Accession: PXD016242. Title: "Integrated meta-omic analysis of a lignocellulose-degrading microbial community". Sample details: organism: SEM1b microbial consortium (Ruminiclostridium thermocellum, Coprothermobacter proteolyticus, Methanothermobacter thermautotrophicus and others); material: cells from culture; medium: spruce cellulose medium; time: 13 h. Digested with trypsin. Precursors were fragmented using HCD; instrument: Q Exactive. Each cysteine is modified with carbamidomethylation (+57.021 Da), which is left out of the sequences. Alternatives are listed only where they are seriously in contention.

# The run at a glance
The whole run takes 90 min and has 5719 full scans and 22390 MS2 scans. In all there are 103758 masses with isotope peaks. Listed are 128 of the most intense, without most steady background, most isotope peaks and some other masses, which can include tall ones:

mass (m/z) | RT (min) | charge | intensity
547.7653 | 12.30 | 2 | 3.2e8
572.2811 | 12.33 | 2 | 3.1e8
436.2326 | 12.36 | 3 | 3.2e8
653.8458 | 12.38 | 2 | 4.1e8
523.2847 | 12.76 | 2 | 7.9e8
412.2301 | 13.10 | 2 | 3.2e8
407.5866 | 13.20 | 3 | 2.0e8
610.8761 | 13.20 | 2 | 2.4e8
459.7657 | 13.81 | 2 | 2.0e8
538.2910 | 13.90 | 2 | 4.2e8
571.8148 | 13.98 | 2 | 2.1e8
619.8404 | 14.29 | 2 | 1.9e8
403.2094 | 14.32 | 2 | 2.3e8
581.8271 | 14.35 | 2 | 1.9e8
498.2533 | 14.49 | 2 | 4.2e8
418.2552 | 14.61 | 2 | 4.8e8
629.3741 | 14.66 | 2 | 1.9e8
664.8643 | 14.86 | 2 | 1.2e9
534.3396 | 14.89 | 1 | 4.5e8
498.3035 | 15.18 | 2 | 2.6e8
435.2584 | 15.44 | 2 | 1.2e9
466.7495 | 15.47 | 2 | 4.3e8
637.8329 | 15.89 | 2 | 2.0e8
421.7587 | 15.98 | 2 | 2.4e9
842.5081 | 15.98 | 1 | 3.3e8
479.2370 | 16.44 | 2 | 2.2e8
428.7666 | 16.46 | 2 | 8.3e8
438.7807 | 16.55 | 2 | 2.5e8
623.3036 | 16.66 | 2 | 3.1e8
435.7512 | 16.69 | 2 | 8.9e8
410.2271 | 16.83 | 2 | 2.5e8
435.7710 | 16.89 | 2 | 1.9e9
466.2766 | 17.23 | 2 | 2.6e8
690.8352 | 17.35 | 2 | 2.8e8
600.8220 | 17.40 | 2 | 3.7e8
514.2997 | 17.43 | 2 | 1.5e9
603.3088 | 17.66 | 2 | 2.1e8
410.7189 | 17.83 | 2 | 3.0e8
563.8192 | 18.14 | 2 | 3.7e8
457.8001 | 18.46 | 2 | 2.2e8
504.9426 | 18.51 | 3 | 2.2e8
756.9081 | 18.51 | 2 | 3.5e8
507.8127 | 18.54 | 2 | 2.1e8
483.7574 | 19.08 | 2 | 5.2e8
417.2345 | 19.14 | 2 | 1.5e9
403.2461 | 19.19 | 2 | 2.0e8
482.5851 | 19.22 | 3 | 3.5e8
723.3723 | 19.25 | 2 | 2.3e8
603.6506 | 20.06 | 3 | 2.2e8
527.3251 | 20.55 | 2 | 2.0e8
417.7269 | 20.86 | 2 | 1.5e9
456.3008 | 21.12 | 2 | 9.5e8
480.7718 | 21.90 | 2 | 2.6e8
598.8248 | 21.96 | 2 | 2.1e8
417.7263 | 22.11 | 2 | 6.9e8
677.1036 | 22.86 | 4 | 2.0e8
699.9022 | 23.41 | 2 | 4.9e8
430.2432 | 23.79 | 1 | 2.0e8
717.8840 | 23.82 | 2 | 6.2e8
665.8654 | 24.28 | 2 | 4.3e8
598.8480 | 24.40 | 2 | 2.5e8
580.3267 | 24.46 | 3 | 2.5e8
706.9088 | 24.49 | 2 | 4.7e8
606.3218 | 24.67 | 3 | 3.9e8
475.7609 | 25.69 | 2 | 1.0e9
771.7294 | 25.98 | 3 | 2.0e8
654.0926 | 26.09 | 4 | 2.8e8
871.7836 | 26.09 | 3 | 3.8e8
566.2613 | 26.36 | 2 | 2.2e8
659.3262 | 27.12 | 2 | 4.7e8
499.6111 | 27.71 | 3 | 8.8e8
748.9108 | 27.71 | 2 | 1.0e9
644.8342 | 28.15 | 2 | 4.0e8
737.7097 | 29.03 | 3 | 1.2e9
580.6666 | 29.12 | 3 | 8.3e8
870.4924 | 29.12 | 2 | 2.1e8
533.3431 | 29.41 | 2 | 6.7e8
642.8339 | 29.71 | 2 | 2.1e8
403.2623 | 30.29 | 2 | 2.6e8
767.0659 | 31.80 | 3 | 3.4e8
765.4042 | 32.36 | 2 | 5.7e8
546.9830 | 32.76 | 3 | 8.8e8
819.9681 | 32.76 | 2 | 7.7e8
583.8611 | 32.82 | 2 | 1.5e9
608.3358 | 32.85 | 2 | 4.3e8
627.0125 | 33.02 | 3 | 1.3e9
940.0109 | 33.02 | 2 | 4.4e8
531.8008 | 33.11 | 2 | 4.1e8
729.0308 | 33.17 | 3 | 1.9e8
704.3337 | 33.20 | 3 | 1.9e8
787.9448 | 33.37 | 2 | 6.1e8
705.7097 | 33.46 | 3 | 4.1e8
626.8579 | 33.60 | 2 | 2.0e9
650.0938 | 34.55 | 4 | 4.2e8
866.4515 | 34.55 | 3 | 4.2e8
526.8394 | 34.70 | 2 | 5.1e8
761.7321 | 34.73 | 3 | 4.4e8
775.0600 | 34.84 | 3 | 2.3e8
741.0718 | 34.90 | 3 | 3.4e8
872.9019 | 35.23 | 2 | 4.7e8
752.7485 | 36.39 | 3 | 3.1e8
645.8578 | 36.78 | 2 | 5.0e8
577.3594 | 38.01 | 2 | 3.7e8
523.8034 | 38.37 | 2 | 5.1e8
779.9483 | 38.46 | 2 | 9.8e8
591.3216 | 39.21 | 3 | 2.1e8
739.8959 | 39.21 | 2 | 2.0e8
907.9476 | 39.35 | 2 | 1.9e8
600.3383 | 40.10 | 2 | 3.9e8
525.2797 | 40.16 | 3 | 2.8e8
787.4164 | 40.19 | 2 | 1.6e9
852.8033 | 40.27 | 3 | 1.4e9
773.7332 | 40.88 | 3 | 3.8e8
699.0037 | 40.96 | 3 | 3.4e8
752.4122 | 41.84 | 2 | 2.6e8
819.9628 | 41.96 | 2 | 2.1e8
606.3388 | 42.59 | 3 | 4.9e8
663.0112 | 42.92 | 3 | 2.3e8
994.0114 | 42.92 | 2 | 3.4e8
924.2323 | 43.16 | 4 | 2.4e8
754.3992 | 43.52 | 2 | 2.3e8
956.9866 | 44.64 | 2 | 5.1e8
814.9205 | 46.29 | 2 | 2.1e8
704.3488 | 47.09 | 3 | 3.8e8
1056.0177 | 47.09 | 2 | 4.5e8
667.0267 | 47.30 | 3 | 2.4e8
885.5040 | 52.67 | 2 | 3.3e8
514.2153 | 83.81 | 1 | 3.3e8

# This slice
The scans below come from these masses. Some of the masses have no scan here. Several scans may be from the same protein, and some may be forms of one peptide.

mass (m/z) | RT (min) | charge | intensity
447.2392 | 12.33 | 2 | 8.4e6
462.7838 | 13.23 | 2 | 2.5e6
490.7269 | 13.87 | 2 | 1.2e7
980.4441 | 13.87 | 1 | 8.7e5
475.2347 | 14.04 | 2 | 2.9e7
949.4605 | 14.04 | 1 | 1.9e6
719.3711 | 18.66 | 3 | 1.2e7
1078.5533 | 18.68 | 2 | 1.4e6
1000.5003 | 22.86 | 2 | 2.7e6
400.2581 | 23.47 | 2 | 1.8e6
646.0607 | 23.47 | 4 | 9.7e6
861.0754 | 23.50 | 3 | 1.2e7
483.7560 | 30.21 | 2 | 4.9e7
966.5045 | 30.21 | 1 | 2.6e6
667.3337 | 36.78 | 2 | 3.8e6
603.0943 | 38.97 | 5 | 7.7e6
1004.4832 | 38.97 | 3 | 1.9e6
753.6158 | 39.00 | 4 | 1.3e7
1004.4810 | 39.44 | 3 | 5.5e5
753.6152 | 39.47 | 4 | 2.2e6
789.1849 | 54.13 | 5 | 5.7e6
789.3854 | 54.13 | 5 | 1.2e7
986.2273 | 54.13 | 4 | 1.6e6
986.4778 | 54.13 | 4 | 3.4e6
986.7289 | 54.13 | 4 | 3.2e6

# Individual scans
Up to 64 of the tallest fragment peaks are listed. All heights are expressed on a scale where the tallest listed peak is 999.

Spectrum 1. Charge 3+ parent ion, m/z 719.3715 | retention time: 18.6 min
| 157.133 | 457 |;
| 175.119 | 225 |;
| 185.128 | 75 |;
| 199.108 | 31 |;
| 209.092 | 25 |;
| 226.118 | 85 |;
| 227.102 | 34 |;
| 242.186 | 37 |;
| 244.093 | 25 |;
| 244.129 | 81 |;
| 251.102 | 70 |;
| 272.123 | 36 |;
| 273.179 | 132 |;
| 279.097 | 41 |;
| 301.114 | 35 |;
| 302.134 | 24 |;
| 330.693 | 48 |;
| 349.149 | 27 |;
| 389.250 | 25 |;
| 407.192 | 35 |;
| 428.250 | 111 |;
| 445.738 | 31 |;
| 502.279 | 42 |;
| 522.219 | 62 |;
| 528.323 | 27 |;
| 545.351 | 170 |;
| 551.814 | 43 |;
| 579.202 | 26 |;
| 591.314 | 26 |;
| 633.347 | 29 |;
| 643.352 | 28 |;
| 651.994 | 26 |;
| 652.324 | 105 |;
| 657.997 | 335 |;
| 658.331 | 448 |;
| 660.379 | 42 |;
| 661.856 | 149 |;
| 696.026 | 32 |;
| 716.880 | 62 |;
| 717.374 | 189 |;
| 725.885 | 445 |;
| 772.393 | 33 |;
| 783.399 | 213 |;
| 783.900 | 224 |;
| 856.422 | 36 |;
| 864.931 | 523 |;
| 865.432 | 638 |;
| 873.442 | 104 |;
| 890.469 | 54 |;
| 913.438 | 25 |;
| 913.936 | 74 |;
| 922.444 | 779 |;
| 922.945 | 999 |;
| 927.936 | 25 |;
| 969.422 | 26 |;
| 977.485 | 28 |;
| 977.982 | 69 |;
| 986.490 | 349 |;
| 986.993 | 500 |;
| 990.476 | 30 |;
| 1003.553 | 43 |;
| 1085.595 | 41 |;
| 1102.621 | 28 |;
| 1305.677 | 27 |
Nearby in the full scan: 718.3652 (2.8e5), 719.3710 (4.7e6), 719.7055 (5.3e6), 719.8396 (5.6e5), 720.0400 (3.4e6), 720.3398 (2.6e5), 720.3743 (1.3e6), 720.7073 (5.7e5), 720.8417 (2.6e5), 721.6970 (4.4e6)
Ion assignments: 175.119 y1, 545.351 y4, 273.179 y4++, 660.379 y5, 330.693 y5++, 890.469 y7, 445.738 y7++, 1003.553 y8, 502.279 y8++, 1102.621 y9, 551.814 y9++, 633.347 y10++, 661.856 y11++, 725.885 y12++, 783.399 y13++, 864.931 y14++, 922.444 y15++, 986.490 y16++, 657.997 y16+++, 185.128 b2, 428.250 b4, 591.314 b5, 913.438 b16++, 528.323 y4-NH3, 643.352 y5-NH3, 772.393 y6-NH3, 873.442 y7-NH3, 1085.595 y9-NH3, 1305.677 y11-NH3, 716.880 y12-H2O++, 717.374 y12-NH3++, 856.422 y14-NH3++, 913.936 y15-NH3++, 977.485 y16-H2O++, 977.982 y16-NH3++, 157.133 a2, 242.186 internal IK, 244.093 internal DQ, 244.129 internal KD, 251.102 internal DY-CO, 279.097 internal DY, 301.114 internal DQG, 349.149 internal QGY, 407.192 internal KDY, 522.219 internal KDYD, 658.331 y16+++ iso1, 783.900 y13++ iso1, 865.432 y14++ iso1, 922.945 y15++ iso1, 986.993 y16++ iso1
Top candidate: AIKDYDQGYVITEDTIRR
Assignment confidence: very strong, 99%
Runners-up: none

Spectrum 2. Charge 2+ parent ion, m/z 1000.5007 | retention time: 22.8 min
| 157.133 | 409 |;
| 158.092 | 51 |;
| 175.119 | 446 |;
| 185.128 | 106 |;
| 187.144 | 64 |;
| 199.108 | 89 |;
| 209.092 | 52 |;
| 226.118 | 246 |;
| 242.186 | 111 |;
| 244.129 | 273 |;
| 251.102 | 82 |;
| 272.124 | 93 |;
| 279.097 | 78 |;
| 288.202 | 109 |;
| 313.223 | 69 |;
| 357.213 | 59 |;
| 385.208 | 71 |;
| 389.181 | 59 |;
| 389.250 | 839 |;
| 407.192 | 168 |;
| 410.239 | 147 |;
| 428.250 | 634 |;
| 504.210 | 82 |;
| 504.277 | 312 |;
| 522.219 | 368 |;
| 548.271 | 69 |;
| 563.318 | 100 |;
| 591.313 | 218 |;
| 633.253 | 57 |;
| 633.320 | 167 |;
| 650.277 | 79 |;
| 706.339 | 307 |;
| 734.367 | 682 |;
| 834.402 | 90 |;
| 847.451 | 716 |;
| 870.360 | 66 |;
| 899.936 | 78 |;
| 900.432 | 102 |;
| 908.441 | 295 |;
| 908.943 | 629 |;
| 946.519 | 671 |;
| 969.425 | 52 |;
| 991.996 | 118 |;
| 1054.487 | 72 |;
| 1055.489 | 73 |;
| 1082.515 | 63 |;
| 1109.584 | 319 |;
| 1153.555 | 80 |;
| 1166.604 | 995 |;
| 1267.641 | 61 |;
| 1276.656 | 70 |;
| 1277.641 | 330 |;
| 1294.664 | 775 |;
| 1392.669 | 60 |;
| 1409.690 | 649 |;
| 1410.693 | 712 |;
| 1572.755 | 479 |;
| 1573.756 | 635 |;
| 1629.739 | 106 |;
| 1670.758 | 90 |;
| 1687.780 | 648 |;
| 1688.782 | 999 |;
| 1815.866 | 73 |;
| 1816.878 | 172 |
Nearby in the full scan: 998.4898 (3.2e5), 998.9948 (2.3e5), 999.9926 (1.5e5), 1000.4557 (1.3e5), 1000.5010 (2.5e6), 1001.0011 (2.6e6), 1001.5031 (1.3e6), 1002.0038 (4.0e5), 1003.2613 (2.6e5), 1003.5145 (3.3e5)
Compared with scan 1, the neutral mass is about 156.11 Da lighter. Recurring here: scan 1's b2, b4, b5 and y1. Shifted by that mass: that scan's y4 to 389.250 (y3 here), y5 to 504.277 (y4 here), y7 to 734.367 (y6 here), y8 to 847.451 (y7 here), y9 to 946.519 (y8 here).
Ion assignments: 175.119 y1, 288.202 y2, 389.250 y3, 504.277 y4, 633.320 y5, 734.367 y6, 847.451 y7, 946.519 y8, 1109.584 y9, 1166.604 y10, 1294.664 y11, 1409.690 y12, 1572.755 y13, 1687.780 y14, 1815.866 y15, 908.441 y15++, 185.128 b2, 313.223 b3, 428.250 b4, 591.313 b5, 706.339 b6, 834.402 b7, 1054.487 b9, 1153.555 b10, 158.092 y1-NH3, 1276.656 y11-H2O, 1277.641 y11-NH3, 1392.669 y12-NH3, 1670.758 y14-NH3, 899.936 y15-NH3++, 410.239 b4-H2O, 157.133 a2, 563.318 a5, 991.996 prec-NH3++, 242.186 internal IK, 244.129 internal KD, 251.102 internal DY-CO, 279.097 internal DY, 357.213 internal IKD, 407.192 internal KDY, 522.219 internal KDYD, 900.432 y15-NH3++ iso1, 908.943 y15++ iso1, 1055.489 b9 iso1, 1410.693 y12 iso1, 1573.756 y13 iso1, 1688.782 y14 iso1
Top candidate: AIKDYDQGYVITEDTIR
Assignment confidence: very strong, 99%
Runners-up: none

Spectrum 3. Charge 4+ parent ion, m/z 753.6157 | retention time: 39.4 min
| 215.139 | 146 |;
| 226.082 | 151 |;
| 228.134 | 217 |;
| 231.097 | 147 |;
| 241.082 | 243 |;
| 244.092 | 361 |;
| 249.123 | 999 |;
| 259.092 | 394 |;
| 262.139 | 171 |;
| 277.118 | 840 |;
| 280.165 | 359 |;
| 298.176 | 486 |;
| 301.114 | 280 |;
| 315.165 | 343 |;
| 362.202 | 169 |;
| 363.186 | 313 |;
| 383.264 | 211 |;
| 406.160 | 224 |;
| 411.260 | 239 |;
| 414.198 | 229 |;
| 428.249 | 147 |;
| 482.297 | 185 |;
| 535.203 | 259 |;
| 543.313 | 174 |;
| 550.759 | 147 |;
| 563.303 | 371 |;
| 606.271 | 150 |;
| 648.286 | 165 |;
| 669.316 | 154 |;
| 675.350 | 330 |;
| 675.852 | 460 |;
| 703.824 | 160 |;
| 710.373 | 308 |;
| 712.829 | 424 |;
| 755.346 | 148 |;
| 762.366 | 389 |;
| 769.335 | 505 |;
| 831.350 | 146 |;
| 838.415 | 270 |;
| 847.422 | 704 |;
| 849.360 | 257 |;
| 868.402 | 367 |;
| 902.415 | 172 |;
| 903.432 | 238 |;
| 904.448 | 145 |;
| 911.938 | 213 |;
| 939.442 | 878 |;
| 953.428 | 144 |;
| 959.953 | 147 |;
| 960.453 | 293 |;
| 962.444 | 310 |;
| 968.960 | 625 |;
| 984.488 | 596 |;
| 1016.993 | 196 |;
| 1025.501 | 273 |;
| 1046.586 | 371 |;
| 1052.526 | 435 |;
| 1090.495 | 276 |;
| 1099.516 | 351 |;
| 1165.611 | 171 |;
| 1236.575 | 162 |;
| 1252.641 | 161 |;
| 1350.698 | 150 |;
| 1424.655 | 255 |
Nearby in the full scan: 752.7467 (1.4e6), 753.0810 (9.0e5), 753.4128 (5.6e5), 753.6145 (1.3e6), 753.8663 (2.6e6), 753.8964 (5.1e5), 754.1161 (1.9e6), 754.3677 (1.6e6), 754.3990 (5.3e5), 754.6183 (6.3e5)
Ion assignments: 262.139 y2, 363.186 y3, 563.303 y5, 710.373 y6, 847.422 y7, 984.488 y8, 1099.516 y9, 1236.575 y10, 669.316 y11++, 1424.655 y12, 712.829 y12++, 762.366 y13++, 911.938 y16++, 968.960 y17++, 1025.501 y18++, 277.118 b2, 406.160 b3, 535.203 b4, 648.286 b5, 849.360 b7, 962.444 b8, 703.824 y12-H2O++, 838.415 y15-H2O++, 903.432 y16-NH3++, 959.953 y17-H2O++, 960.453 y17-NH3++, 1016.993 y18-NH3++, 831.350 b7-H2O, 249.123 a2, 215.139 internal LT, 226.082 internal NE-H2O, 228.134 internal NL, 231.097 internal EE-CO, 241.082 internal EE-H2O, 244.092 internal NE, 259.092 internal EE, 301.114 internal NEG, 315.165 internal LSN, 414.198 internal LNEG, 428.249 internal LSNL
Top candidate: FEEELSNLLNEGLVSTHDHHFSLTDK
Assignment confidence: very strong, 99%
Runners-up: none

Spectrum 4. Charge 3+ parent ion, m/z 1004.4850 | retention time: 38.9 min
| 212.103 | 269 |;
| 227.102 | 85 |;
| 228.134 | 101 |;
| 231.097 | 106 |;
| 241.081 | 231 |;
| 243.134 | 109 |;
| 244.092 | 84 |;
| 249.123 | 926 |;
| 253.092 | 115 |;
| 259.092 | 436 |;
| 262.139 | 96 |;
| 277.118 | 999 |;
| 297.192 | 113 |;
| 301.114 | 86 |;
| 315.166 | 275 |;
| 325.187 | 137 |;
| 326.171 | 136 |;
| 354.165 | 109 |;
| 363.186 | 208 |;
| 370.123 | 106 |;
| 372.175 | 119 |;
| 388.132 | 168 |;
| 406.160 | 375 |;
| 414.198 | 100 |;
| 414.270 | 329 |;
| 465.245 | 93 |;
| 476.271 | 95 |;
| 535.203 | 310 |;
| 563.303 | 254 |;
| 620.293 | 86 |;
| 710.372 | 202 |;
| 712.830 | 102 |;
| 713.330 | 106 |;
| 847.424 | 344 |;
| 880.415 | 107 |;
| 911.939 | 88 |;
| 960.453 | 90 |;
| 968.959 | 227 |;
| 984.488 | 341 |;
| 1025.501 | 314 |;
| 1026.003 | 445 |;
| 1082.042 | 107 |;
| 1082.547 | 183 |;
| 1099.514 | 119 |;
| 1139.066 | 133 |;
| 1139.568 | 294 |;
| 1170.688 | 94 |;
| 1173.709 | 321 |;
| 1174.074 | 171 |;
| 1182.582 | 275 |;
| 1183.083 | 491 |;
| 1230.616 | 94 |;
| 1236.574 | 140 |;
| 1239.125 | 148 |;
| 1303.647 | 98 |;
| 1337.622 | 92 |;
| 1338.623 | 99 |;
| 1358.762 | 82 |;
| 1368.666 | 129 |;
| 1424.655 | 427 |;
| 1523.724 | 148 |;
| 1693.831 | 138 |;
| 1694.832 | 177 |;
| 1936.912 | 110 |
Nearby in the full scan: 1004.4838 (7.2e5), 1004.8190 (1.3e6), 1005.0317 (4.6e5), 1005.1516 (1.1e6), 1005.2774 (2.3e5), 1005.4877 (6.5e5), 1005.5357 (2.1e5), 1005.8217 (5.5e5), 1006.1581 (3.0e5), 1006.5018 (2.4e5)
The same neutral mass as scan 3, in a different charge state and at about the same time. Recurring here: that scan's y8, y9, y10, y12, y12++, y16++, y17++ and y18++.
Ion assignments: 262.139 y2, 363.186 y3, 476.271 y4, 563.303 y5, 710.372 y6, 847.424 y7, 984.488 y8, 1099.514 y9, 1236.574 y10, 1337.622 y11, 1424.655 y12, 712.830 y12++, 1523.724 y13, 1693.831 y15, 911.939 y16++, 1936.912 y17, 968.959 y17++, 1025.501 y18++, 1082.042 y19++, 1139.066 y20++, 1182.582 y21++, 1239.125 y22++, 1303.647 y23++, 277.118 b2, 406.160 b3, 535.203 b4, 960.453 y17-NH3++, 1174.074 y21-NH3++, 1230.616 y22-NH3++, 249.123 a2, 228.134 internal NL, 231.097 internal EE-CO, 241.081 internal EE-H2O, 243.134 internal EL, 244.092 internal NE, 253.092 internal HD, 259.092 internal EE, 301.114 internal NEG, 315.166 internal LSN, 354.165 internal EEL-H2O, 370.123 internal EEE-H2O, 372.175 internal EEL, 388.132 internal EEE, 414.198 internal LNEG, 713.330 y12++ iso1, 1026.003 y18++ iso1, 1082.547 y19++ iso1, 1139.568 y20++ iso1, 1183.083 y21++ iso1, 1338.623 y11 iso1, 1694.832 y15 iso1
Top candidate: FEEELSNLLNEGLVSTHDHHFSLTDK
Assignment confidence: very strong, 99%
Runners-up: none

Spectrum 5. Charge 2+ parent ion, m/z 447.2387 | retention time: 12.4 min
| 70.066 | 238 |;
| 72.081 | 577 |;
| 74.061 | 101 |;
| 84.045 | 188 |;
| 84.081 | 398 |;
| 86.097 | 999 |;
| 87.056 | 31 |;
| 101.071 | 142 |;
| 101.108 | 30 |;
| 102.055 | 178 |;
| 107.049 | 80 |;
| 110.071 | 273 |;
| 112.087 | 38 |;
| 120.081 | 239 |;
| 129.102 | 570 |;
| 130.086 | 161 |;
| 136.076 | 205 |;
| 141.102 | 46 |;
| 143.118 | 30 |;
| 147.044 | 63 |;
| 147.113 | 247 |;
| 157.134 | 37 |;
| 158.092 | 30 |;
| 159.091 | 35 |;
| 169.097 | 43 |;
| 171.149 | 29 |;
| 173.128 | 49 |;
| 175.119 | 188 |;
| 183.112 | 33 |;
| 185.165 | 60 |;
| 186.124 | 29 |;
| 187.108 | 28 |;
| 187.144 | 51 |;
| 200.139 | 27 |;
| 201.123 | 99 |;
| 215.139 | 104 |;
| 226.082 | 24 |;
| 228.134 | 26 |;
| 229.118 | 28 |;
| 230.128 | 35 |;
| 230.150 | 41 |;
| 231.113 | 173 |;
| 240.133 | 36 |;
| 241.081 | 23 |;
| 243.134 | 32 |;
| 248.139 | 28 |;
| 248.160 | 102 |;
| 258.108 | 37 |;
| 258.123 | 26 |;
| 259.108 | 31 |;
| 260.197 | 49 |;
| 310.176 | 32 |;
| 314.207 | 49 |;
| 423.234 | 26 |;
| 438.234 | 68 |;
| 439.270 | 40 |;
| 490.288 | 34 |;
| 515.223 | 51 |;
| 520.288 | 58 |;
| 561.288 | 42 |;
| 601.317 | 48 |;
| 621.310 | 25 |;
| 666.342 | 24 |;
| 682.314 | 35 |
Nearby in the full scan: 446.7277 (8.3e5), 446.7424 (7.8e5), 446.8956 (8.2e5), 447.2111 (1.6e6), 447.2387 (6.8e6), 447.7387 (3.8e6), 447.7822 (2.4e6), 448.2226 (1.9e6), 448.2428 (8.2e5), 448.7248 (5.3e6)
Ion assignments: 147.113 y1, 248.160 y2, 490.288 y4, 129.102 y1-H2O, 130.086 y1-NH3, 230.150 y2-H2O, 601.317 y5-NH3, 258.123 b2-H2O, 259.108 b2-NH3, 515.223 b4-H2O, 101.071 a1, 248.139 a2, 438.234 prec-H2O++, 74.061 imm T, 84.045 imm E-H2O, 84.081 imm K-NH3, 86.097 imm L/I, 101.108 imm K, 102.055 imm E, 120.081 imm F
Top candidate: QFQEITK
Assignment confidence: moderate, 65%
Runners-up: none

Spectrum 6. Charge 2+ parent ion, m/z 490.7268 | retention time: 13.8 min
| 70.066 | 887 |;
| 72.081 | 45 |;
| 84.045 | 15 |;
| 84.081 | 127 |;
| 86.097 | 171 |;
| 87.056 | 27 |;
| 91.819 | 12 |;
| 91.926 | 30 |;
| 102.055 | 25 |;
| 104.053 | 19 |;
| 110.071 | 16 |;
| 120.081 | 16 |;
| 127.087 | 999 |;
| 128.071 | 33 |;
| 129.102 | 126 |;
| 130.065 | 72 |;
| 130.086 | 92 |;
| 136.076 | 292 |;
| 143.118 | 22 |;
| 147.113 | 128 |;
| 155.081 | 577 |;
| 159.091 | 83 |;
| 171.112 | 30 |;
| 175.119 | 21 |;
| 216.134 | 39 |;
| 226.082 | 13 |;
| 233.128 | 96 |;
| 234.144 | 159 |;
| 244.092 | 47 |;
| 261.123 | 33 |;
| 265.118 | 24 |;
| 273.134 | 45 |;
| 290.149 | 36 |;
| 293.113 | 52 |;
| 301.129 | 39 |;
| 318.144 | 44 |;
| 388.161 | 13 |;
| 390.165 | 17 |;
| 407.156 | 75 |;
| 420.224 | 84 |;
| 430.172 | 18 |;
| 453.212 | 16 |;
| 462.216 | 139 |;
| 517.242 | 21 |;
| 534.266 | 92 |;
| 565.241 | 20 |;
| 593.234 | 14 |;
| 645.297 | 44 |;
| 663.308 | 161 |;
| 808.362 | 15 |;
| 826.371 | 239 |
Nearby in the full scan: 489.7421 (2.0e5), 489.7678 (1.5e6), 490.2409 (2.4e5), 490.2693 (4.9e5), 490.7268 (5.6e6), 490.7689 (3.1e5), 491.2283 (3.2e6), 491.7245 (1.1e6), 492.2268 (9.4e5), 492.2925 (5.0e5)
Ion assignments: 147.113 y1, 234.144 y2, 420.224 y3, 534.266 y4, 663.308 y5, 826.371 y6, 462.216 y7++, 155.081 b2, 318.144 b3, 129.102 y1-H2O, 130.086 y1-NH3, 216.134 y2-H2O, 517.242 y4-NH3, 645.297 y5-H2O, 808.362 y6-H2O, 453.212 y7-H2O++, 127.087 a2, 290.149 a3, 226.082 internal EN-H2O, 233.128 internal PY-CO, 244.092 internal EN, 261.123 internal PY, 265.118 internal YE-CO, 273.134 internal NW-CO, 293.113 internal YE, 301.129 internal NW, 388.161 internal NWS, 390.165 internal PYE, 407.156 internal YEN, 430.172 internal ENW, 593.234 internal YENW, 70.066 imm P, 84.045 imm E-H2O, 84.081 imm K-NH3, 87.056 imm N, 102.055 imm E, 136.076 imm Y, 159.091 imm W
Top candidate: GPYENWSK
Assignment confidence: very strong, 99%
Runners-up: none

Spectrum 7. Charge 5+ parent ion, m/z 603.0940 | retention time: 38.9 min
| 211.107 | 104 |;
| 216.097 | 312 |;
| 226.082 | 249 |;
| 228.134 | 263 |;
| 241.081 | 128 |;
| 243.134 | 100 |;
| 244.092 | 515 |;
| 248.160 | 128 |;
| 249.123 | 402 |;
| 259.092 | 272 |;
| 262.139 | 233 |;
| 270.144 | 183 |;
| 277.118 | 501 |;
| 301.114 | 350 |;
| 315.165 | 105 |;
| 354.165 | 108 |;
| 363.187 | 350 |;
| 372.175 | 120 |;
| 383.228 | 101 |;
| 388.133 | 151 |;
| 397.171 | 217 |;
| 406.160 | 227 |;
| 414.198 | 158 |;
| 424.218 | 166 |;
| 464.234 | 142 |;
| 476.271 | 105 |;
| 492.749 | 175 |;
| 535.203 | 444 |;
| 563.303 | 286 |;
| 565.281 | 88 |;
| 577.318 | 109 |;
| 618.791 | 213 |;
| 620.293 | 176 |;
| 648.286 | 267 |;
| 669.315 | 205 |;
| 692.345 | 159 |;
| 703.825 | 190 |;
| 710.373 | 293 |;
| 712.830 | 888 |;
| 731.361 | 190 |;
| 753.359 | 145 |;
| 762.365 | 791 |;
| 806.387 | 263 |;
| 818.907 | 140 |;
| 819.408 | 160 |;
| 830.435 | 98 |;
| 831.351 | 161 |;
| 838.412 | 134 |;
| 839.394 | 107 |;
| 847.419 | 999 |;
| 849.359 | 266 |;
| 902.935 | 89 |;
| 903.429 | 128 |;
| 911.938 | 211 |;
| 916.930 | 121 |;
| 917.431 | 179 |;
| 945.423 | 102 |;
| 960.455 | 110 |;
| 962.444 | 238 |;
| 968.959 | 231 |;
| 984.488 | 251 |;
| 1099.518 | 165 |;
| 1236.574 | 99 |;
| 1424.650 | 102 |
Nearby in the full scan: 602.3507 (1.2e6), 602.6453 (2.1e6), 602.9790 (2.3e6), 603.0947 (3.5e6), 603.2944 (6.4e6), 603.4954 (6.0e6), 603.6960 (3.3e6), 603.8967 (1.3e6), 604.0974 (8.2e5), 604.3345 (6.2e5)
The same neutral mass as scan 3, in a different charge state and at about the same time. Shared peaks include scan 3's y9, y10, y11++, y12, y12++, y13++, y16++ and y17++.
Ion assignments: 262.139 y2, 363.187 y3, 476.271 y4, 563.303 y5, 710.373 y6, 424.218 y7++, 984.488 y8, 492.749 y8++, 1099.518 y9, 1236.574 y10, 618.791 y10++, 669.315 y11++, 1424.650 y12, 712.830 y12++, 762.365 y13++, 818.907 y14++, 565.281 y15+++, 911.938 y16++, 968.959 y17++, 277.118 b2, 406.160 b3, 535.203 b4, 648.286 b5, 849.359 b7, 962.444 b8, 917.431 b24+++, 703.825 y12-H2O++, 753.359 y13-H2O++, 838.412 y15-H2O++, 902.935 y16-H2O++, 903.429 y16-NH3++, 960.455 y17-NH3++, 831.351 b7-H2O, 945.423 b8-NH3, 249.123 a2, 620.293 a5, 216.097 internal NE-CO, 226.082 internal NE-H2O, 228.134 internal NL, 241.081 internal EE-H2O, 243.134 internal EL, 244.092 internal NE, 259.092 internal EE, 301.114 internal NEG, 315.165 internal LSN, 354.165 internal EEL-H2O, 372.175 internal EEL, 388.133 internal EEE, 414.198 internal LNEG, 819.408 y14++ iso1
Top candidate: FEEELSNLLNEGLVSTHDHHFSLTDK
Assignment confidence: very strong, 99%
Runners-up: none
Likely interfering peptide: YPEIEVVAVNDITDTK, 3+, precursor 602.64. Ions: 248.160 y2, 464.234 y4, 577.318 y5, 692.345 y6, 731.361 b6, 806.387 y7

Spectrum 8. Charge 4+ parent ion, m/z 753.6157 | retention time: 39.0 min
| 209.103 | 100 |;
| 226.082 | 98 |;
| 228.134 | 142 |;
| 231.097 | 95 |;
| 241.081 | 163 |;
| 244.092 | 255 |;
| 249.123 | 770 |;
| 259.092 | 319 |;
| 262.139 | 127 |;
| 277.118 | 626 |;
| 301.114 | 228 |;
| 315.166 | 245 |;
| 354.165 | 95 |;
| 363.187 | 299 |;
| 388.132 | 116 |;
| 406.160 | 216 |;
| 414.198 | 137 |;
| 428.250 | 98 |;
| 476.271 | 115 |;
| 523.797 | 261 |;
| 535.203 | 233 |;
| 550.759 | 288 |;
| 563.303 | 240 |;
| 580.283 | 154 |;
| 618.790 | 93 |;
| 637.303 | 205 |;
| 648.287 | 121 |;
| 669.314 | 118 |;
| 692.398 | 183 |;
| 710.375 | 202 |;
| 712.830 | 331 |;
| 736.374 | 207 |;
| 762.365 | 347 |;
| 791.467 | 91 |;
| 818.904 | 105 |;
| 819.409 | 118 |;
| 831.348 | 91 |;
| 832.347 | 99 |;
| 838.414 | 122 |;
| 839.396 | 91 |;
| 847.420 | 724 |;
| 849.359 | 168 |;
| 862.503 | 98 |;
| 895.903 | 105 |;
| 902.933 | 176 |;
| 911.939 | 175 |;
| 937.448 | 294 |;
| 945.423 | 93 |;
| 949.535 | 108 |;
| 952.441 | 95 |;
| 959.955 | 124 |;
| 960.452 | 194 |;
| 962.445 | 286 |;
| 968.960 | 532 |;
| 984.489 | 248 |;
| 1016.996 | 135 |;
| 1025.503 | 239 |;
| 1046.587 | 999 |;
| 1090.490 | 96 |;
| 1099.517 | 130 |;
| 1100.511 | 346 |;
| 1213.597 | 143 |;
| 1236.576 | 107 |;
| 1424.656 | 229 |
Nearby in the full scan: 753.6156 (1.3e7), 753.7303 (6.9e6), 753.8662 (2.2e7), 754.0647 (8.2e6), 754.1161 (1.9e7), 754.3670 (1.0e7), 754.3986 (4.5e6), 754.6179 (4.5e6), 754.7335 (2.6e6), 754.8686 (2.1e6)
Same precursor as scan 3 and at about the same time. The peaks in common include scan 3's y10, y11++, y12, y12++, y13++, y16++, y17++ and y18++.
Ion assignments: 262.139 y2, 363.187 y3, 476.271 y4, 563.303 y5, 710.375 y6, 984.489 y8, 1099.517 y9, 1236.576 y10, 618.790 y10++, 669.314 y11++, 1424.656 y12, 712.830 y12++, 762.365 y13++, 818.904 y14++, 911.939 y16++, 968.960 y17++, 1025.503 y18++, 277.118 b2, 406.160 b3, 535.203 b4, 648.287 b5, 849.359 b7, 962.445 b8, 838.414 y15-H2O++, 902.933 y16-H2O++, 959.955 y17-H2O++, 960.452 y17-NH3++, 1016.996 y18-NH3++, 831.348 b7-H2O, 945.423 b8-NH3, 249.123 a2, 226.082 internal NE-H2O, 228.134 internal NL, 231.097 internal EE-CO, 241.081 internal EE-H2O, 244.092 internal NE, 259.092 internal EE, 301.114 internal NEG, 315.166 internal LSN, 388.132 internal EEE, 414.198 internal LNEG, 428.250 internal LSNL, 819.409 y14++ iso1
Top candidate: FEEELSNLLNEGLVSTHDHHFSLTDK
Assignment confidence: very strong, 99%
Runners-up: none

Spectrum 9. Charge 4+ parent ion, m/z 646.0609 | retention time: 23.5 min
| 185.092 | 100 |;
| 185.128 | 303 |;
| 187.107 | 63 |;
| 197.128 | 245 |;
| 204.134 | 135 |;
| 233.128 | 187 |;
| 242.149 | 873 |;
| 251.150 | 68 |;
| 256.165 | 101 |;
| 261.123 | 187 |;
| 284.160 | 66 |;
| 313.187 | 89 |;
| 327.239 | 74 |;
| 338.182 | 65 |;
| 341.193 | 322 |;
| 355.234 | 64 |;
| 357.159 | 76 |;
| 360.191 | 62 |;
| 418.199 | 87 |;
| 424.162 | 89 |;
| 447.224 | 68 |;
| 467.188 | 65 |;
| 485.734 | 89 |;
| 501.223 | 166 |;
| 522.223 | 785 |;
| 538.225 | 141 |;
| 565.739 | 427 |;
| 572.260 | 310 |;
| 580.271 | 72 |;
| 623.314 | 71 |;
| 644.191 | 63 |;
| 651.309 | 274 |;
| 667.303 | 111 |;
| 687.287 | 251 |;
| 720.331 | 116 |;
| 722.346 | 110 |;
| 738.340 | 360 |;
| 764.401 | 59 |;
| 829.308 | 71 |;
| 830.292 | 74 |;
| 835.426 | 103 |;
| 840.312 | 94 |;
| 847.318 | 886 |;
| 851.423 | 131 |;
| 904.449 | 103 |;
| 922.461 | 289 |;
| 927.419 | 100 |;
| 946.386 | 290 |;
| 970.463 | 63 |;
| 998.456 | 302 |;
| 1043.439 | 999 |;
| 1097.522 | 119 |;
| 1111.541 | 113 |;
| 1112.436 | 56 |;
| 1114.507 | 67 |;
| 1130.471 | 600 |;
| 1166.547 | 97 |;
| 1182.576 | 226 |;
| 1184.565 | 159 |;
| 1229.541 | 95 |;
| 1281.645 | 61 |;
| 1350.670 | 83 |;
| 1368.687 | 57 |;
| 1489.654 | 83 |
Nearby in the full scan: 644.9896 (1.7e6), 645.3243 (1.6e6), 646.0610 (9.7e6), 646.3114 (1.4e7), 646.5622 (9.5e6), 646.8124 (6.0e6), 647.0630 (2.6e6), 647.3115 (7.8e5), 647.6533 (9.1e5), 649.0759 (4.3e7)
Ion assignments: 204.134 y2, 341.193 y3, 501.223 y4, 572.260 y5, 687.287 y6, 847.318 y7, 424.162 y7++, 946.386 y8, 1043.439 y9, 522.223 y9++, 1130.471 y10, 565.739 y10++, 1229.541 y11, 1489.654 y13, 242.149 b3, 355.234 b4, 187.107 y2-NH3, 829.308 y7-H2O, 830.292 y7-NH3, 327.239 a4, 185.092 internal SP, 185.128 internal IA, 197.128 internal PV, 233.128 internal PY-CO, 251.150 internal HL, 256.165 internal AIA, 261.123 internal PY, 284.160 internal VSP, 338.182 internal HLS, 357.159 internal PVC, 360.191 internal PYV, 447.224 internal SPYV, 467.188 internal AEEH
Top candidate: GIAIAAEEHLSPYVSPVCDACHGK
Assignment confidence: very strong, 99%
Runners-up: none

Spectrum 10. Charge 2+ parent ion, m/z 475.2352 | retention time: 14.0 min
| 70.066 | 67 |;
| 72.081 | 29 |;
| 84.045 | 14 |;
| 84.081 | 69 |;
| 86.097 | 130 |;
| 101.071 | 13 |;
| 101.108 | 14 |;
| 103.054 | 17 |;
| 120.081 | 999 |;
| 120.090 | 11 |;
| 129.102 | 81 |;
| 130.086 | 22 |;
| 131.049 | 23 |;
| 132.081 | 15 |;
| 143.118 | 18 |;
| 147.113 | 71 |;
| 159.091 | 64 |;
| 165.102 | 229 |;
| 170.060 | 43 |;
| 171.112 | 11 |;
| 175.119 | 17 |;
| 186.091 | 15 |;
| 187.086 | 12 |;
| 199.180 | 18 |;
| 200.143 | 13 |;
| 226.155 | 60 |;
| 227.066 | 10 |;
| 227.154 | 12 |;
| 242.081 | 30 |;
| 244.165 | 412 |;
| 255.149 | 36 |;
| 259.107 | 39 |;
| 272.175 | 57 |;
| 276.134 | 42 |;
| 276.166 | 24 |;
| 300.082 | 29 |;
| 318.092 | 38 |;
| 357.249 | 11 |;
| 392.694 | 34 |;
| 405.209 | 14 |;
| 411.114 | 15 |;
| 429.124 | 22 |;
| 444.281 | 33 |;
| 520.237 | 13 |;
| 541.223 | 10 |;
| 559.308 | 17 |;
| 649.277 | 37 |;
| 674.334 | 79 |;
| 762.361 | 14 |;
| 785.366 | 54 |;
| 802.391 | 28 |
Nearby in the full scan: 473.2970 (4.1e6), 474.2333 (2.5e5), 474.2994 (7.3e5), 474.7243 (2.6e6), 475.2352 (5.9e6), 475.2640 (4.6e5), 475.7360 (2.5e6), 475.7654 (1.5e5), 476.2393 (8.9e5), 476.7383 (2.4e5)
Ion assignments: 147.113 y1, 244.165 y2, 357.249 y3, 444.281 y4, 559.308 y5, 674.334 y6, 802.391 y7, 276.134 b2, 129.102 y1-H2O, 130.086 y1-NH3, 226.155 y2-H2O, 785.366 y7-NH3, 392.694 y7-H2O++, 259.107 b2-NH3, 300.082 internal DDS-H2O, 318.092 internal DDS, 70.066 imm P, 84.045 imm Q-NH3, 84.081 imm K-NH3, 86.097 imm L/I, 101.071 imm Q, 101.108 imm K, 120.081 imm F
Top candidate: FQDDSLPK
Assignment confidence: very strong, 99%
Runners-up: none

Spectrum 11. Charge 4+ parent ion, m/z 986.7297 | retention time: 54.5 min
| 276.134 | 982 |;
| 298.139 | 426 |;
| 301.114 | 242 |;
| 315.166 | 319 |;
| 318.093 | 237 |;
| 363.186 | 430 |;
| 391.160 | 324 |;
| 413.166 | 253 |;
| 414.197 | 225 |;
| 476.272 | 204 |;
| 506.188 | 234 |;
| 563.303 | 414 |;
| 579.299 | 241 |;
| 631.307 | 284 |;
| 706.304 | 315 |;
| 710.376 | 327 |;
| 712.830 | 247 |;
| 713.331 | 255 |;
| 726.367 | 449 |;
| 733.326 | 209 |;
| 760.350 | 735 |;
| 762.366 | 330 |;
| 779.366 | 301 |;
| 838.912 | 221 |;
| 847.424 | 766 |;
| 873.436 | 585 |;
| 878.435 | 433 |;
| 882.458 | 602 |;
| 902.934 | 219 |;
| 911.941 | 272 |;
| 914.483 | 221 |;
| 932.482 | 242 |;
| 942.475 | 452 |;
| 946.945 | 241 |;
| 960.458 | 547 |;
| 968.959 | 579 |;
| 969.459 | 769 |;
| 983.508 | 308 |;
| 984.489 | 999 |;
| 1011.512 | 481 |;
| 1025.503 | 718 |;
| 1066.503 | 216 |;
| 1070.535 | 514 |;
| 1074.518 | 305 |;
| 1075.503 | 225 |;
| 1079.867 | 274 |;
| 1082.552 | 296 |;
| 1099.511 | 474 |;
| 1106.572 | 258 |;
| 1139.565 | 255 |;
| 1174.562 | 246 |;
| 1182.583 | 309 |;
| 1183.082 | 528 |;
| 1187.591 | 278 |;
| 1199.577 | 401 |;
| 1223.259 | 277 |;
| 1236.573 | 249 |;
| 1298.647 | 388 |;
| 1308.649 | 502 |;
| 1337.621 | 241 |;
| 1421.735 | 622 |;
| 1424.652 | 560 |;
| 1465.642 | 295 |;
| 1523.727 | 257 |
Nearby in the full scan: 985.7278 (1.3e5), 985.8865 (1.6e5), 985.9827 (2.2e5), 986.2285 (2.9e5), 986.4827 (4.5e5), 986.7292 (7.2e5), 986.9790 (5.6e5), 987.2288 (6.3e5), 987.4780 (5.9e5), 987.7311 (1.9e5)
Ion assignments: 363.186 y3, 476.272 y4, 563.303 y5, 710.376 y6, 847.424 y7, 984.489 y8, 1099.511 y9, 1236.573 y10, 1337.621 y11, 1424.652 y12, 712.830 y12++, 1523.727 y13, 762.366 y13++, 911.941 y16++, 968.959 y17++, 1025.503 y18++, 1182.583 y21++, 276.134 b2, 391.160 b3, 506.188 b4, 706.304 b6, 1465.642 b12, 733.326 b12++, 946.945 b16++, 838.912 y15-NH3++, 902.934 y16-H2O++, 301.114 internal NEG, 315.166 internal LSN, 318.093 internal DDS, 414.197 internal LNEG, 631.307 internal PKFEE, 760.350 internal PKFEEE, 713.331 y12++ iso1, 969.459 y17++ iso1, 1183.082 y21++ iso1
Top candidate: FQDDSLPKFEEELSNLLNEGLVSTHDHHFSLTDK picked at isotope +2
Assignment confidence: strong, 95%
Runners-up: none

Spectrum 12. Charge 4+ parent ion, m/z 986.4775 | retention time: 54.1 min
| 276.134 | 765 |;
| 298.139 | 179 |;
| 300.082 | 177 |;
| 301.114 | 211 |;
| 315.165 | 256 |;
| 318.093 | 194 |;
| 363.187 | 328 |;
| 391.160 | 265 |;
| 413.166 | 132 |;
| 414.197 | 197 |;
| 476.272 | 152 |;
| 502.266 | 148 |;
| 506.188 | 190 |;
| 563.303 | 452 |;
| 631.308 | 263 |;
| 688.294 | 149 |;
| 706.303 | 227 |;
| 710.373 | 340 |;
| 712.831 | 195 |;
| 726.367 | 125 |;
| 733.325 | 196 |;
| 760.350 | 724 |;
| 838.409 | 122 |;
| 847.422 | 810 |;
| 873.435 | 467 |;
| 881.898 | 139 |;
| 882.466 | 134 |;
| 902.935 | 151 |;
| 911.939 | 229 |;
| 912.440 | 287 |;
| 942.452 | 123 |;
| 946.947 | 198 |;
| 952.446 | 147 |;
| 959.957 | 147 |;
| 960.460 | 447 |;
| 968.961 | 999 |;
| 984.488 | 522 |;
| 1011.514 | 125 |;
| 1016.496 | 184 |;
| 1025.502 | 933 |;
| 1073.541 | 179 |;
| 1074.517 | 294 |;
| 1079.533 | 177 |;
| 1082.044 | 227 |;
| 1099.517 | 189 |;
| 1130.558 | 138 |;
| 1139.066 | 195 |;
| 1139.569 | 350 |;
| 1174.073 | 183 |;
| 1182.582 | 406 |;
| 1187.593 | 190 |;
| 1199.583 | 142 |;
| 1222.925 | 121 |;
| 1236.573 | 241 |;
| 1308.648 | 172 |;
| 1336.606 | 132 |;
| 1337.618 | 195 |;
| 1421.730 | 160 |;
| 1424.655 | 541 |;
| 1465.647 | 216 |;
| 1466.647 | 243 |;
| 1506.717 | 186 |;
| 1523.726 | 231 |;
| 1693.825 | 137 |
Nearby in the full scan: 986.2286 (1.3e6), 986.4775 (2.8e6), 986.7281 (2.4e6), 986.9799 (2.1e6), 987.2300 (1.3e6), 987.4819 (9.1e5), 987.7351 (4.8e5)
Ion assignments: 363.187 y3, 476.272 y4, 563.303 y5, 710.373 y6, 847.422 y7, 984.488 y8, 1099.517 y9, 1236.573 y10, 1337.618 y11, 1424.655 y12, 712.831 y12++, 1523.726 y13, 1693.825 y15, 911.939 y16++, 968.961 y17++, 1025.502 y18++, 1082.044 y19++, 1139.066 y20++, 1182.582 y21++, 912.440 y24+++, 1079.533 y28+++, 1222.925 y32+++, 276.134 b2, 391.160 b3, 506.188 b4, 706.303 b6, 1336.606 b11, 1465.647 b12, 733.325 b12++, 946.947 b16++, 838.409 y15-H2O++, 902.935 y16-H2O++, 959.957 y17-H2O++, 1016.496 y18-H2O++, 1073.541 y19-NH3++, 1130.558 y20-NH3++, 1174.073 y21-NH3++, 688.294 b6-H2O, 881.898 b15-NH3++, 300.082 internal DDS-H2O, 301.114 internal NEG, 315.165 internal LSN, 318.093 internal DDS, 414.197 internal LNEG, 502.266 internal PKFE, 631.308 internal PKFEE, 760.350 internal PKFEEE, 960.460 y17-H2O++ iso1, 1139.569 y20++ iso1, 1466.647 b12 iso1
Top candidate: FQDDSLPKFEEELSNLLNEGLVSTHDHHFSLTDK picked at isotope +1
Assignment confidence: very strong, 99%
Runners-up: none

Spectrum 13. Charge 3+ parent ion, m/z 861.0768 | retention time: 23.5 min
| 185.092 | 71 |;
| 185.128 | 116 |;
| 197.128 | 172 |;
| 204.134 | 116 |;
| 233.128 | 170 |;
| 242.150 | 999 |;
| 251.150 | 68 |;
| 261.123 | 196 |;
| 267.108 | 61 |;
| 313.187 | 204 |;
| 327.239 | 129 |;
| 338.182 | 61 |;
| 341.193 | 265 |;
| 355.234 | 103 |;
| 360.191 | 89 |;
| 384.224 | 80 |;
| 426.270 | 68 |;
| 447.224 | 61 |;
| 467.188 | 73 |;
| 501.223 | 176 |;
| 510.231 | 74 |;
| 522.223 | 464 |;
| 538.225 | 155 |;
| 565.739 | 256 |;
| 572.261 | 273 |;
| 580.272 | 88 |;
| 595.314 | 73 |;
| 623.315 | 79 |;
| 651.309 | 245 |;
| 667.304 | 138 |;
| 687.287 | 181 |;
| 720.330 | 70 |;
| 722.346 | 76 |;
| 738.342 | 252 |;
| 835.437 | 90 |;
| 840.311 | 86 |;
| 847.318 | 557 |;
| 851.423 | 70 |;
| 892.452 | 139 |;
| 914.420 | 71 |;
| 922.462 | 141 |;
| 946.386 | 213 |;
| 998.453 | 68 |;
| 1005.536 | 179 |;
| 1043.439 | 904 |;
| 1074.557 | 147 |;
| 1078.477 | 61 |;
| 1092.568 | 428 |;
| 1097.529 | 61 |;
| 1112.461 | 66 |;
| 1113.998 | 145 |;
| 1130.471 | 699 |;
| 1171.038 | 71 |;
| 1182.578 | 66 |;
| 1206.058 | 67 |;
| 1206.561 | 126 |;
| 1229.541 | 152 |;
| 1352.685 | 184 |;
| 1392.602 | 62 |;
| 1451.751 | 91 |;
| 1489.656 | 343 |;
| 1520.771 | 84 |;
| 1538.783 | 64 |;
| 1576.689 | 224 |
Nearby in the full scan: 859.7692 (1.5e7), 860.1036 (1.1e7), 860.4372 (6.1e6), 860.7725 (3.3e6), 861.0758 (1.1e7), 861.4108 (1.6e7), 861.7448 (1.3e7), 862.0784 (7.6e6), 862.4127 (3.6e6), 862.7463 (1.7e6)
Same neutral mass as scan 9, at another charge and at about the same time. Shared peaks include scan 9's y7, y8, y9, y9++, y10, y10++, y11 and y13.
Ion assignments: 204.134 y2, 341.193 y3, 501.223 y4, 572.261 y5, 687.287 y6, 847.318 y7, 946.386 y8, 1043.439 y9, 522.223 y9++, 1130.471 y10, 565.739 y10++, 1229.541 y11, 1392.602 y12, 1489.656 y13, 1576.689 y14, 1078.477 y19++, 1113.998 y20++, 1206.058 y22++, 242.150 b3, 355.234 b4, 426.270 b5, 892.452 b9, 1005.536 b10, 1092.568 b11, 595.314 b12++, 1352.685 b13, 1451.751 b14, 1538.783 b15, 1112.461 y10-H2O, 1074.557 b11-H2O, 1520.771 b15-H2O, 327.239 a4, 185.092 internal SP, 185.128 internal IA, 197.128 internal PV, 233.128 internal PY-CO, 251.150 internal HL, 261.123 internal PY, 267.108 internal EH, 338.182 internal HLS, 360.191 internal PYV, 447.224 internal SPYV, 467.188 internal AEEH, 1206.561 y22++ iso1
Top candidate: GIAIAAEEHLSPYVSPVCDACHGK
Assignment confidence: very strong, 99%
Runners-up: none

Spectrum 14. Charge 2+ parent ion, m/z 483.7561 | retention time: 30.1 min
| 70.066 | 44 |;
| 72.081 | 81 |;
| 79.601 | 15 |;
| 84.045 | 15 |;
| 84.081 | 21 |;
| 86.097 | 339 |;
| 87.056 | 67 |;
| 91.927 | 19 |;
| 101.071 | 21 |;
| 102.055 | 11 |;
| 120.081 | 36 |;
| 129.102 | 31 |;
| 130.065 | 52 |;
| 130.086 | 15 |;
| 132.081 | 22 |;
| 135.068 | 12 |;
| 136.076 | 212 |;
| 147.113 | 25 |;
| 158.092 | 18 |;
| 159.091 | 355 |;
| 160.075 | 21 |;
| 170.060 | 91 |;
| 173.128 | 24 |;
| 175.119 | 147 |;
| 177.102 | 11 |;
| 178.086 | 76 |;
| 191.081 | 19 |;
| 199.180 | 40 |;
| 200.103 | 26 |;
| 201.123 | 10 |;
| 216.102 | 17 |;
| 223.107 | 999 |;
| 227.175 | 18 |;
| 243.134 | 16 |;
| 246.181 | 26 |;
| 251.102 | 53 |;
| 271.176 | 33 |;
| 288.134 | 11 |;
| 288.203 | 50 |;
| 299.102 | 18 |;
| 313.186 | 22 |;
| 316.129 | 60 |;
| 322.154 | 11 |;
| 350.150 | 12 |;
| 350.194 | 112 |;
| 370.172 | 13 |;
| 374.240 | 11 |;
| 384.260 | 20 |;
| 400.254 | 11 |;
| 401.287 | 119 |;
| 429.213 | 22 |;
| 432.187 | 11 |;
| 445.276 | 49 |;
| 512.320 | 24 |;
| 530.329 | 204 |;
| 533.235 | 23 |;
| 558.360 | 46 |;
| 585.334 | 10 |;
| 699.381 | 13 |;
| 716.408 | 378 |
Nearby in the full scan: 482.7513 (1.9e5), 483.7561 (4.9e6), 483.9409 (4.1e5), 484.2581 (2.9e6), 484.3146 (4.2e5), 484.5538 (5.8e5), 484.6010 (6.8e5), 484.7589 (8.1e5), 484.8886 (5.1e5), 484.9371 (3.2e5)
Ion assignments: 175.119 y1, 288.203 y2, 401.287 y3, 530.329 y4, 716.408 y5, 251.102 b2, 158.092 y1-NH3, 271.176 y2-NH3, 384.260 y3-NH3, 512.320 y4-H2O, 699.381 y5-NH3, 350.194 y5-NH3++, 223.107 a2, 199.180 internal LI-CO, 227.175 internal LI, 243.134 internal EL, 288.134 internal WE-CO, 316.129 internal WE, 322.154 internal YW-CO, 350.150 internal YW, 429.213 internal WEL, 84.045 imm E-H2O, 86.097 imm L/I, 102.055 imm E, 136.076 imm Y, 159.091 imm W
Top candidate: SYWELIR
Assignment confidence: very strong, 99%
Runners-up: none

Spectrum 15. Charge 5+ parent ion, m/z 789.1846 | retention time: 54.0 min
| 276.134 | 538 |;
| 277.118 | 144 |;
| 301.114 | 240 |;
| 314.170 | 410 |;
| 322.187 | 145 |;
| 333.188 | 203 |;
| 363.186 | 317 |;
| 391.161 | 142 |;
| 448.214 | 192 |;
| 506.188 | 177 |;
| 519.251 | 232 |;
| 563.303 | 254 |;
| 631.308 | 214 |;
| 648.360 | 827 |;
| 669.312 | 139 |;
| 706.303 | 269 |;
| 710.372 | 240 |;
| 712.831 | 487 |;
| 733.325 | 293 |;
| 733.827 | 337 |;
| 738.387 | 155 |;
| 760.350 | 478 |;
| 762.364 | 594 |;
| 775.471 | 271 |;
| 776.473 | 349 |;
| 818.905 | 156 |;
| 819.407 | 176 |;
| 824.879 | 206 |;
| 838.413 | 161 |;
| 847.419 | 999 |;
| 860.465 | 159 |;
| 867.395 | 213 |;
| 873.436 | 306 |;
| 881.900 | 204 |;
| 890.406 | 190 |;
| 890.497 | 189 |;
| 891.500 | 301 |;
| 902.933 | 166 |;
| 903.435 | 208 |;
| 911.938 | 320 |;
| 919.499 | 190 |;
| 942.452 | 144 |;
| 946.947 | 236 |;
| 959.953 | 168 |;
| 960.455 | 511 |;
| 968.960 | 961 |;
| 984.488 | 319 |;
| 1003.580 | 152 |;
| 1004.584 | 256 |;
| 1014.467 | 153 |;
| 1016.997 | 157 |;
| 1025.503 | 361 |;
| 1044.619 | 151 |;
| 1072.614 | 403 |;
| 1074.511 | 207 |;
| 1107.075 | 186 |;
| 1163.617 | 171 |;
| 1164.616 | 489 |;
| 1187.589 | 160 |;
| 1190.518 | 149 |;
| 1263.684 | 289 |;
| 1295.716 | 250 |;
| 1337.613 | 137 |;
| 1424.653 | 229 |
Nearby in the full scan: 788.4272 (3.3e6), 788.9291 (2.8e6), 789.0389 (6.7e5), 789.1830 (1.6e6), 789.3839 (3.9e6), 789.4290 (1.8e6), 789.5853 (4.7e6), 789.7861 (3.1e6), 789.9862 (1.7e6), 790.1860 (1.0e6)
Relative to scan 3, this peptide measures about 930.45 Da heavier. Shared peaks include that scan's y8, y11++, y12, y12++, y13++, y16++, y17++ and y18++.
Ion assignments: 363.186 y3, 563.303 y5, 710.372 y6, 984.488 y8, 1337.613 y11, 669.312 y11++, 1424.653 y12, 712.831 y12++, 762.364 y13++, 818.905 y14++, 911.938 y16++, 968.960 y17++, 1025.503 y18++, 276.134 b2, 391.161 b3, 506.188 b4, 706.303 b6, 733.325 b12++, 890.406 b15++, 946.947 b16++, 838.413 y15-H2O++, 902.933 y16-H2O++, 959.953 y17-H2O++, 1016.997 y18-NH3++, 881.900 b15-NH3++, 277.118 internal FE, 301.114 internal NEG, 631.308 internal PKFEE, 760.350 internal PKFEEE, 733.827 b12++ iso1, 819.407 y14++ iso1, 903.435 y16-H2O++ iso1
Top candidate: FQDDSLPKFEEELSNLLNEGLVSTHDHHFSLTDK
Assignment confidence: very strong, 99%
Runners-up: none

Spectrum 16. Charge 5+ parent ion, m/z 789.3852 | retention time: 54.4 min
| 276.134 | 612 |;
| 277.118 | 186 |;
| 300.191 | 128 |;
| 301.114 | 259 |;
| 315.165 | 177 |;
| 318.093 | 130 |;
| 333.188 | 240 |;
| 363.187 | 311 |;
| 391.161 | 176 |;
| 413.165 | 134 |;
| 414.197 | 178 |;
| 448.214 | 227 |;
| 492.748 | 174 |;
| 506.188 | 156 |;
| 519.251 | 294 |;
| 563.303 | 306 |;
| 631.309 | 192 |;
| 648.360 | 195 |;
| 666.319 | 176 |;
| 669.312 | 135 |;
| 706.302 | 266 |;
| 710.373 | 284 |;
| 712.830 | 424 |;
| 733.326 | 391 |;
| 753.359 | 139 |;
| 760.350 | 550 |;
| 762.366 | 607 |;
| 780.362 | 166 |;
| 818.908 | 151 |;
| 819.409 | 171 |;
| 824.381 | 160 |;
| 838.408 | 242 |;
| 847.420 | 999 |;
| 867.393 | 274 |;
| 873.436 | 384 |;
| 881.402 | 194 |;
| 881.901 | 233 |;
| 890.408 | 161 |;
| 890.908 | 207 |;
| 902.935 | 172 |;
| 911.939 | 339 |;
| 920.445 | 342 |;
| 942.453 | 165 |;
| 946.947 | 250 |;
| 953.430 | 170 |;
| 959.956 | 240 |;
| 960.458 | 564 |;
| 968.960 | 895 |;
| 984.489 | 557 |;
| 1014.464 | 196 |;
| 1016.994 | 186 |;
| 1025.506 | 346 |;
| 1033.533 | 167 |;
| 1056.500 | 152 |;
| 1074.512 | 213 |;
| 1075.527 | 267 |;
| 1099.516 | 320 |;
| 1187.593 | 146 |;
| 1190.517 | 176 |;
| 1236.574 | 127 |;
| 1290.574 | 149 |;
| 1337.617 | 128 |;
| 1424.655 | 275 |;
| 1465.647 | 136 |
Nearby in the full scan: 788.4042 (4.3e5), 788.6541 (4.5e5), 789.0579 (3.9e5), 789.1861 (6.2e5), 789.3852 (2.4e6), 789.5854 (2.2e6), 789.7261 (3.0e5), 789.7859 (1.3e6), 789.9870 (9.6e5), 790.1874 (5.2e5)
Ion assignments: 363.187 y3, 563.303 y5, 710.373 y6, 984.489 y8, 492.748 y8++, 1099.516 y9, 1236.574 y10, 1337.617 y11, 669.312 y11++, 1424.655 y12, 712.830 y12++, 762.366 y13++, 818.908 y14++, 911.939 y16++, 968.960 y17++, 1025.506 y18++, 276.134 b2, 391.161 b3, 506.188 b4, 706.302 b6, 1465.647 b12, 733.326 b12++, 890.408 b15++, 946.947 b16++, 753.359 y13-H2O++, 838.408 y15-H2O++, 902.935 y16-H2O++, 959.956 y17-H2O++, 1016.994 y18-NH3++, 824.381 b14-H2O++, 881.402 b15-H2O++, 881.901 b15-NH3++, 277.118 internal FE, 300.191 internal LVS, 301.114 internal NEG, 315.165 internal LSN, 318.093 internal DDS, 414.197 internal LNEG, 631.309 internal PKFEE, 760.350 internal PKFEEE, 819.409 y14++ iso1, 890.908 b15++ iso1, 960.458 y17-H2O++ iso1
Top candidate: FQDDSLPKFEEELSNLLNEGLVSTHDHHFSLTDK picked at isotope +1
Assignment confidence: very strong, 99%
Runners-up: none

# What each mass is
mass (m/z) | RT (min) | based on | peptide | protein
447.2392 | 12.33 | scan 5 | QFQEITK (uncertain) | bpsA, if the peptide is right
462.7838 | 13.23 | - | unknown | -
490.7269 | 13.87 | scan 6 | GPYENWSK | bpsA
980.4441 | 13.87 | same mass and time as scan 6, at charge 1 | GPYENWSK | bpsA
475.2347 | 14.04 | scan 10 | FQDDSLPK | bpsA
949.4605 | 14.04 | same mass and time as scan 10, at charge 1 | FQDDSLPK | bpsA
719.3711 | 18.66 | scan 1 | AIKDYDQGYVITEDTIRR | bpsA
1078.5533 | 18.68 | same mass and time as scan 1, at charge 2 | AIKDYDQGYVITEDTIRR | bpsA
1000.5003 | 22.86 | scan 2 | AIKDYDQGYVITEDTIR | bpsA
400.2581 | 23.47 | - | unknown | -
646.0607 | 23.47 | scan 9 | GIAIAAEEHLSPYVSPVCDACHGK | bpsA
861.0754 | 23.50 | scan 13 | GIAIAAEEHLSPYVSPVCDACHGK | bpsA
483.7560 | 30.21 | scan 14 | SYWELIR | bpsA
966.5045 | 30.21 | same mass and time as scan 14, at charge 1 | SYWELIR | bpsA
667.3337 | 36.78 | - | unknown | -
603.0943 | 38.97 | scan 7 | FEEELSNLLNEGLVSTHDHHFSLTDK | bpsA
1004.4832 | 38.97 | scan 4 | FEEELSNLLNEGLVSTHDHHFSLTDK | bpsA
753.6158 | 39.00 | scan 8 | FEEELSNLLNEGLVSTHDHHFSLTDK | bpsA
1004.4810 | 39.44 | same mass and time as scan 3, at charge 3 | FEEELSNLLNEGLVSTHDHHFSLTDK | bpsA
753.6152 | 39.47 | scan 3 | FEEELSNLLNEGLVSTHDHHFSLTDK | bpsA
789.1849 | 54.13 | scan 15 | FQDDSLPKFEEELSNLLNEGLVSTHDHHFSLTDK | bpsA
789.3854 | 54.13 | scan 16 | FQDDSLPKFEEELSNLLNEGLVSTHDHHFSLTDK picked at isotope +1 | bpsA
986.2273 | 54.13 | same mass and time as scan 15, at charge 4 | FQDDSLPKFEEELSNLLNEGLVSTHDHHFSLTDK | bpsA
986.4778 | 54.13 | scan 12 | FQDDSLPKFEEELSNLLNEGLVSTHDHHFSLTDK picked at isotope +1 | bpsA
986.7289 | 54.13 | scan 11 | FQDDSLPKFEEELSNLLNEGLVSTHDHHFSLTDK picked at isotope +2 | bpsA

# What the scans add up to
- Scans 1, 2, 3, 4, 6, 7, 8, 9, 10, 11, 12, 13, 14, 15 and 16: 8 peptides of N(4)-bis(aminopropyl)spermidine synthase (bpsA, B5Y8E1, Coprothermobacter proteolyticus). These scans cover residues 18-82, 88-95 and 107-124 of its 344 residues. Scan 5 may belong here too.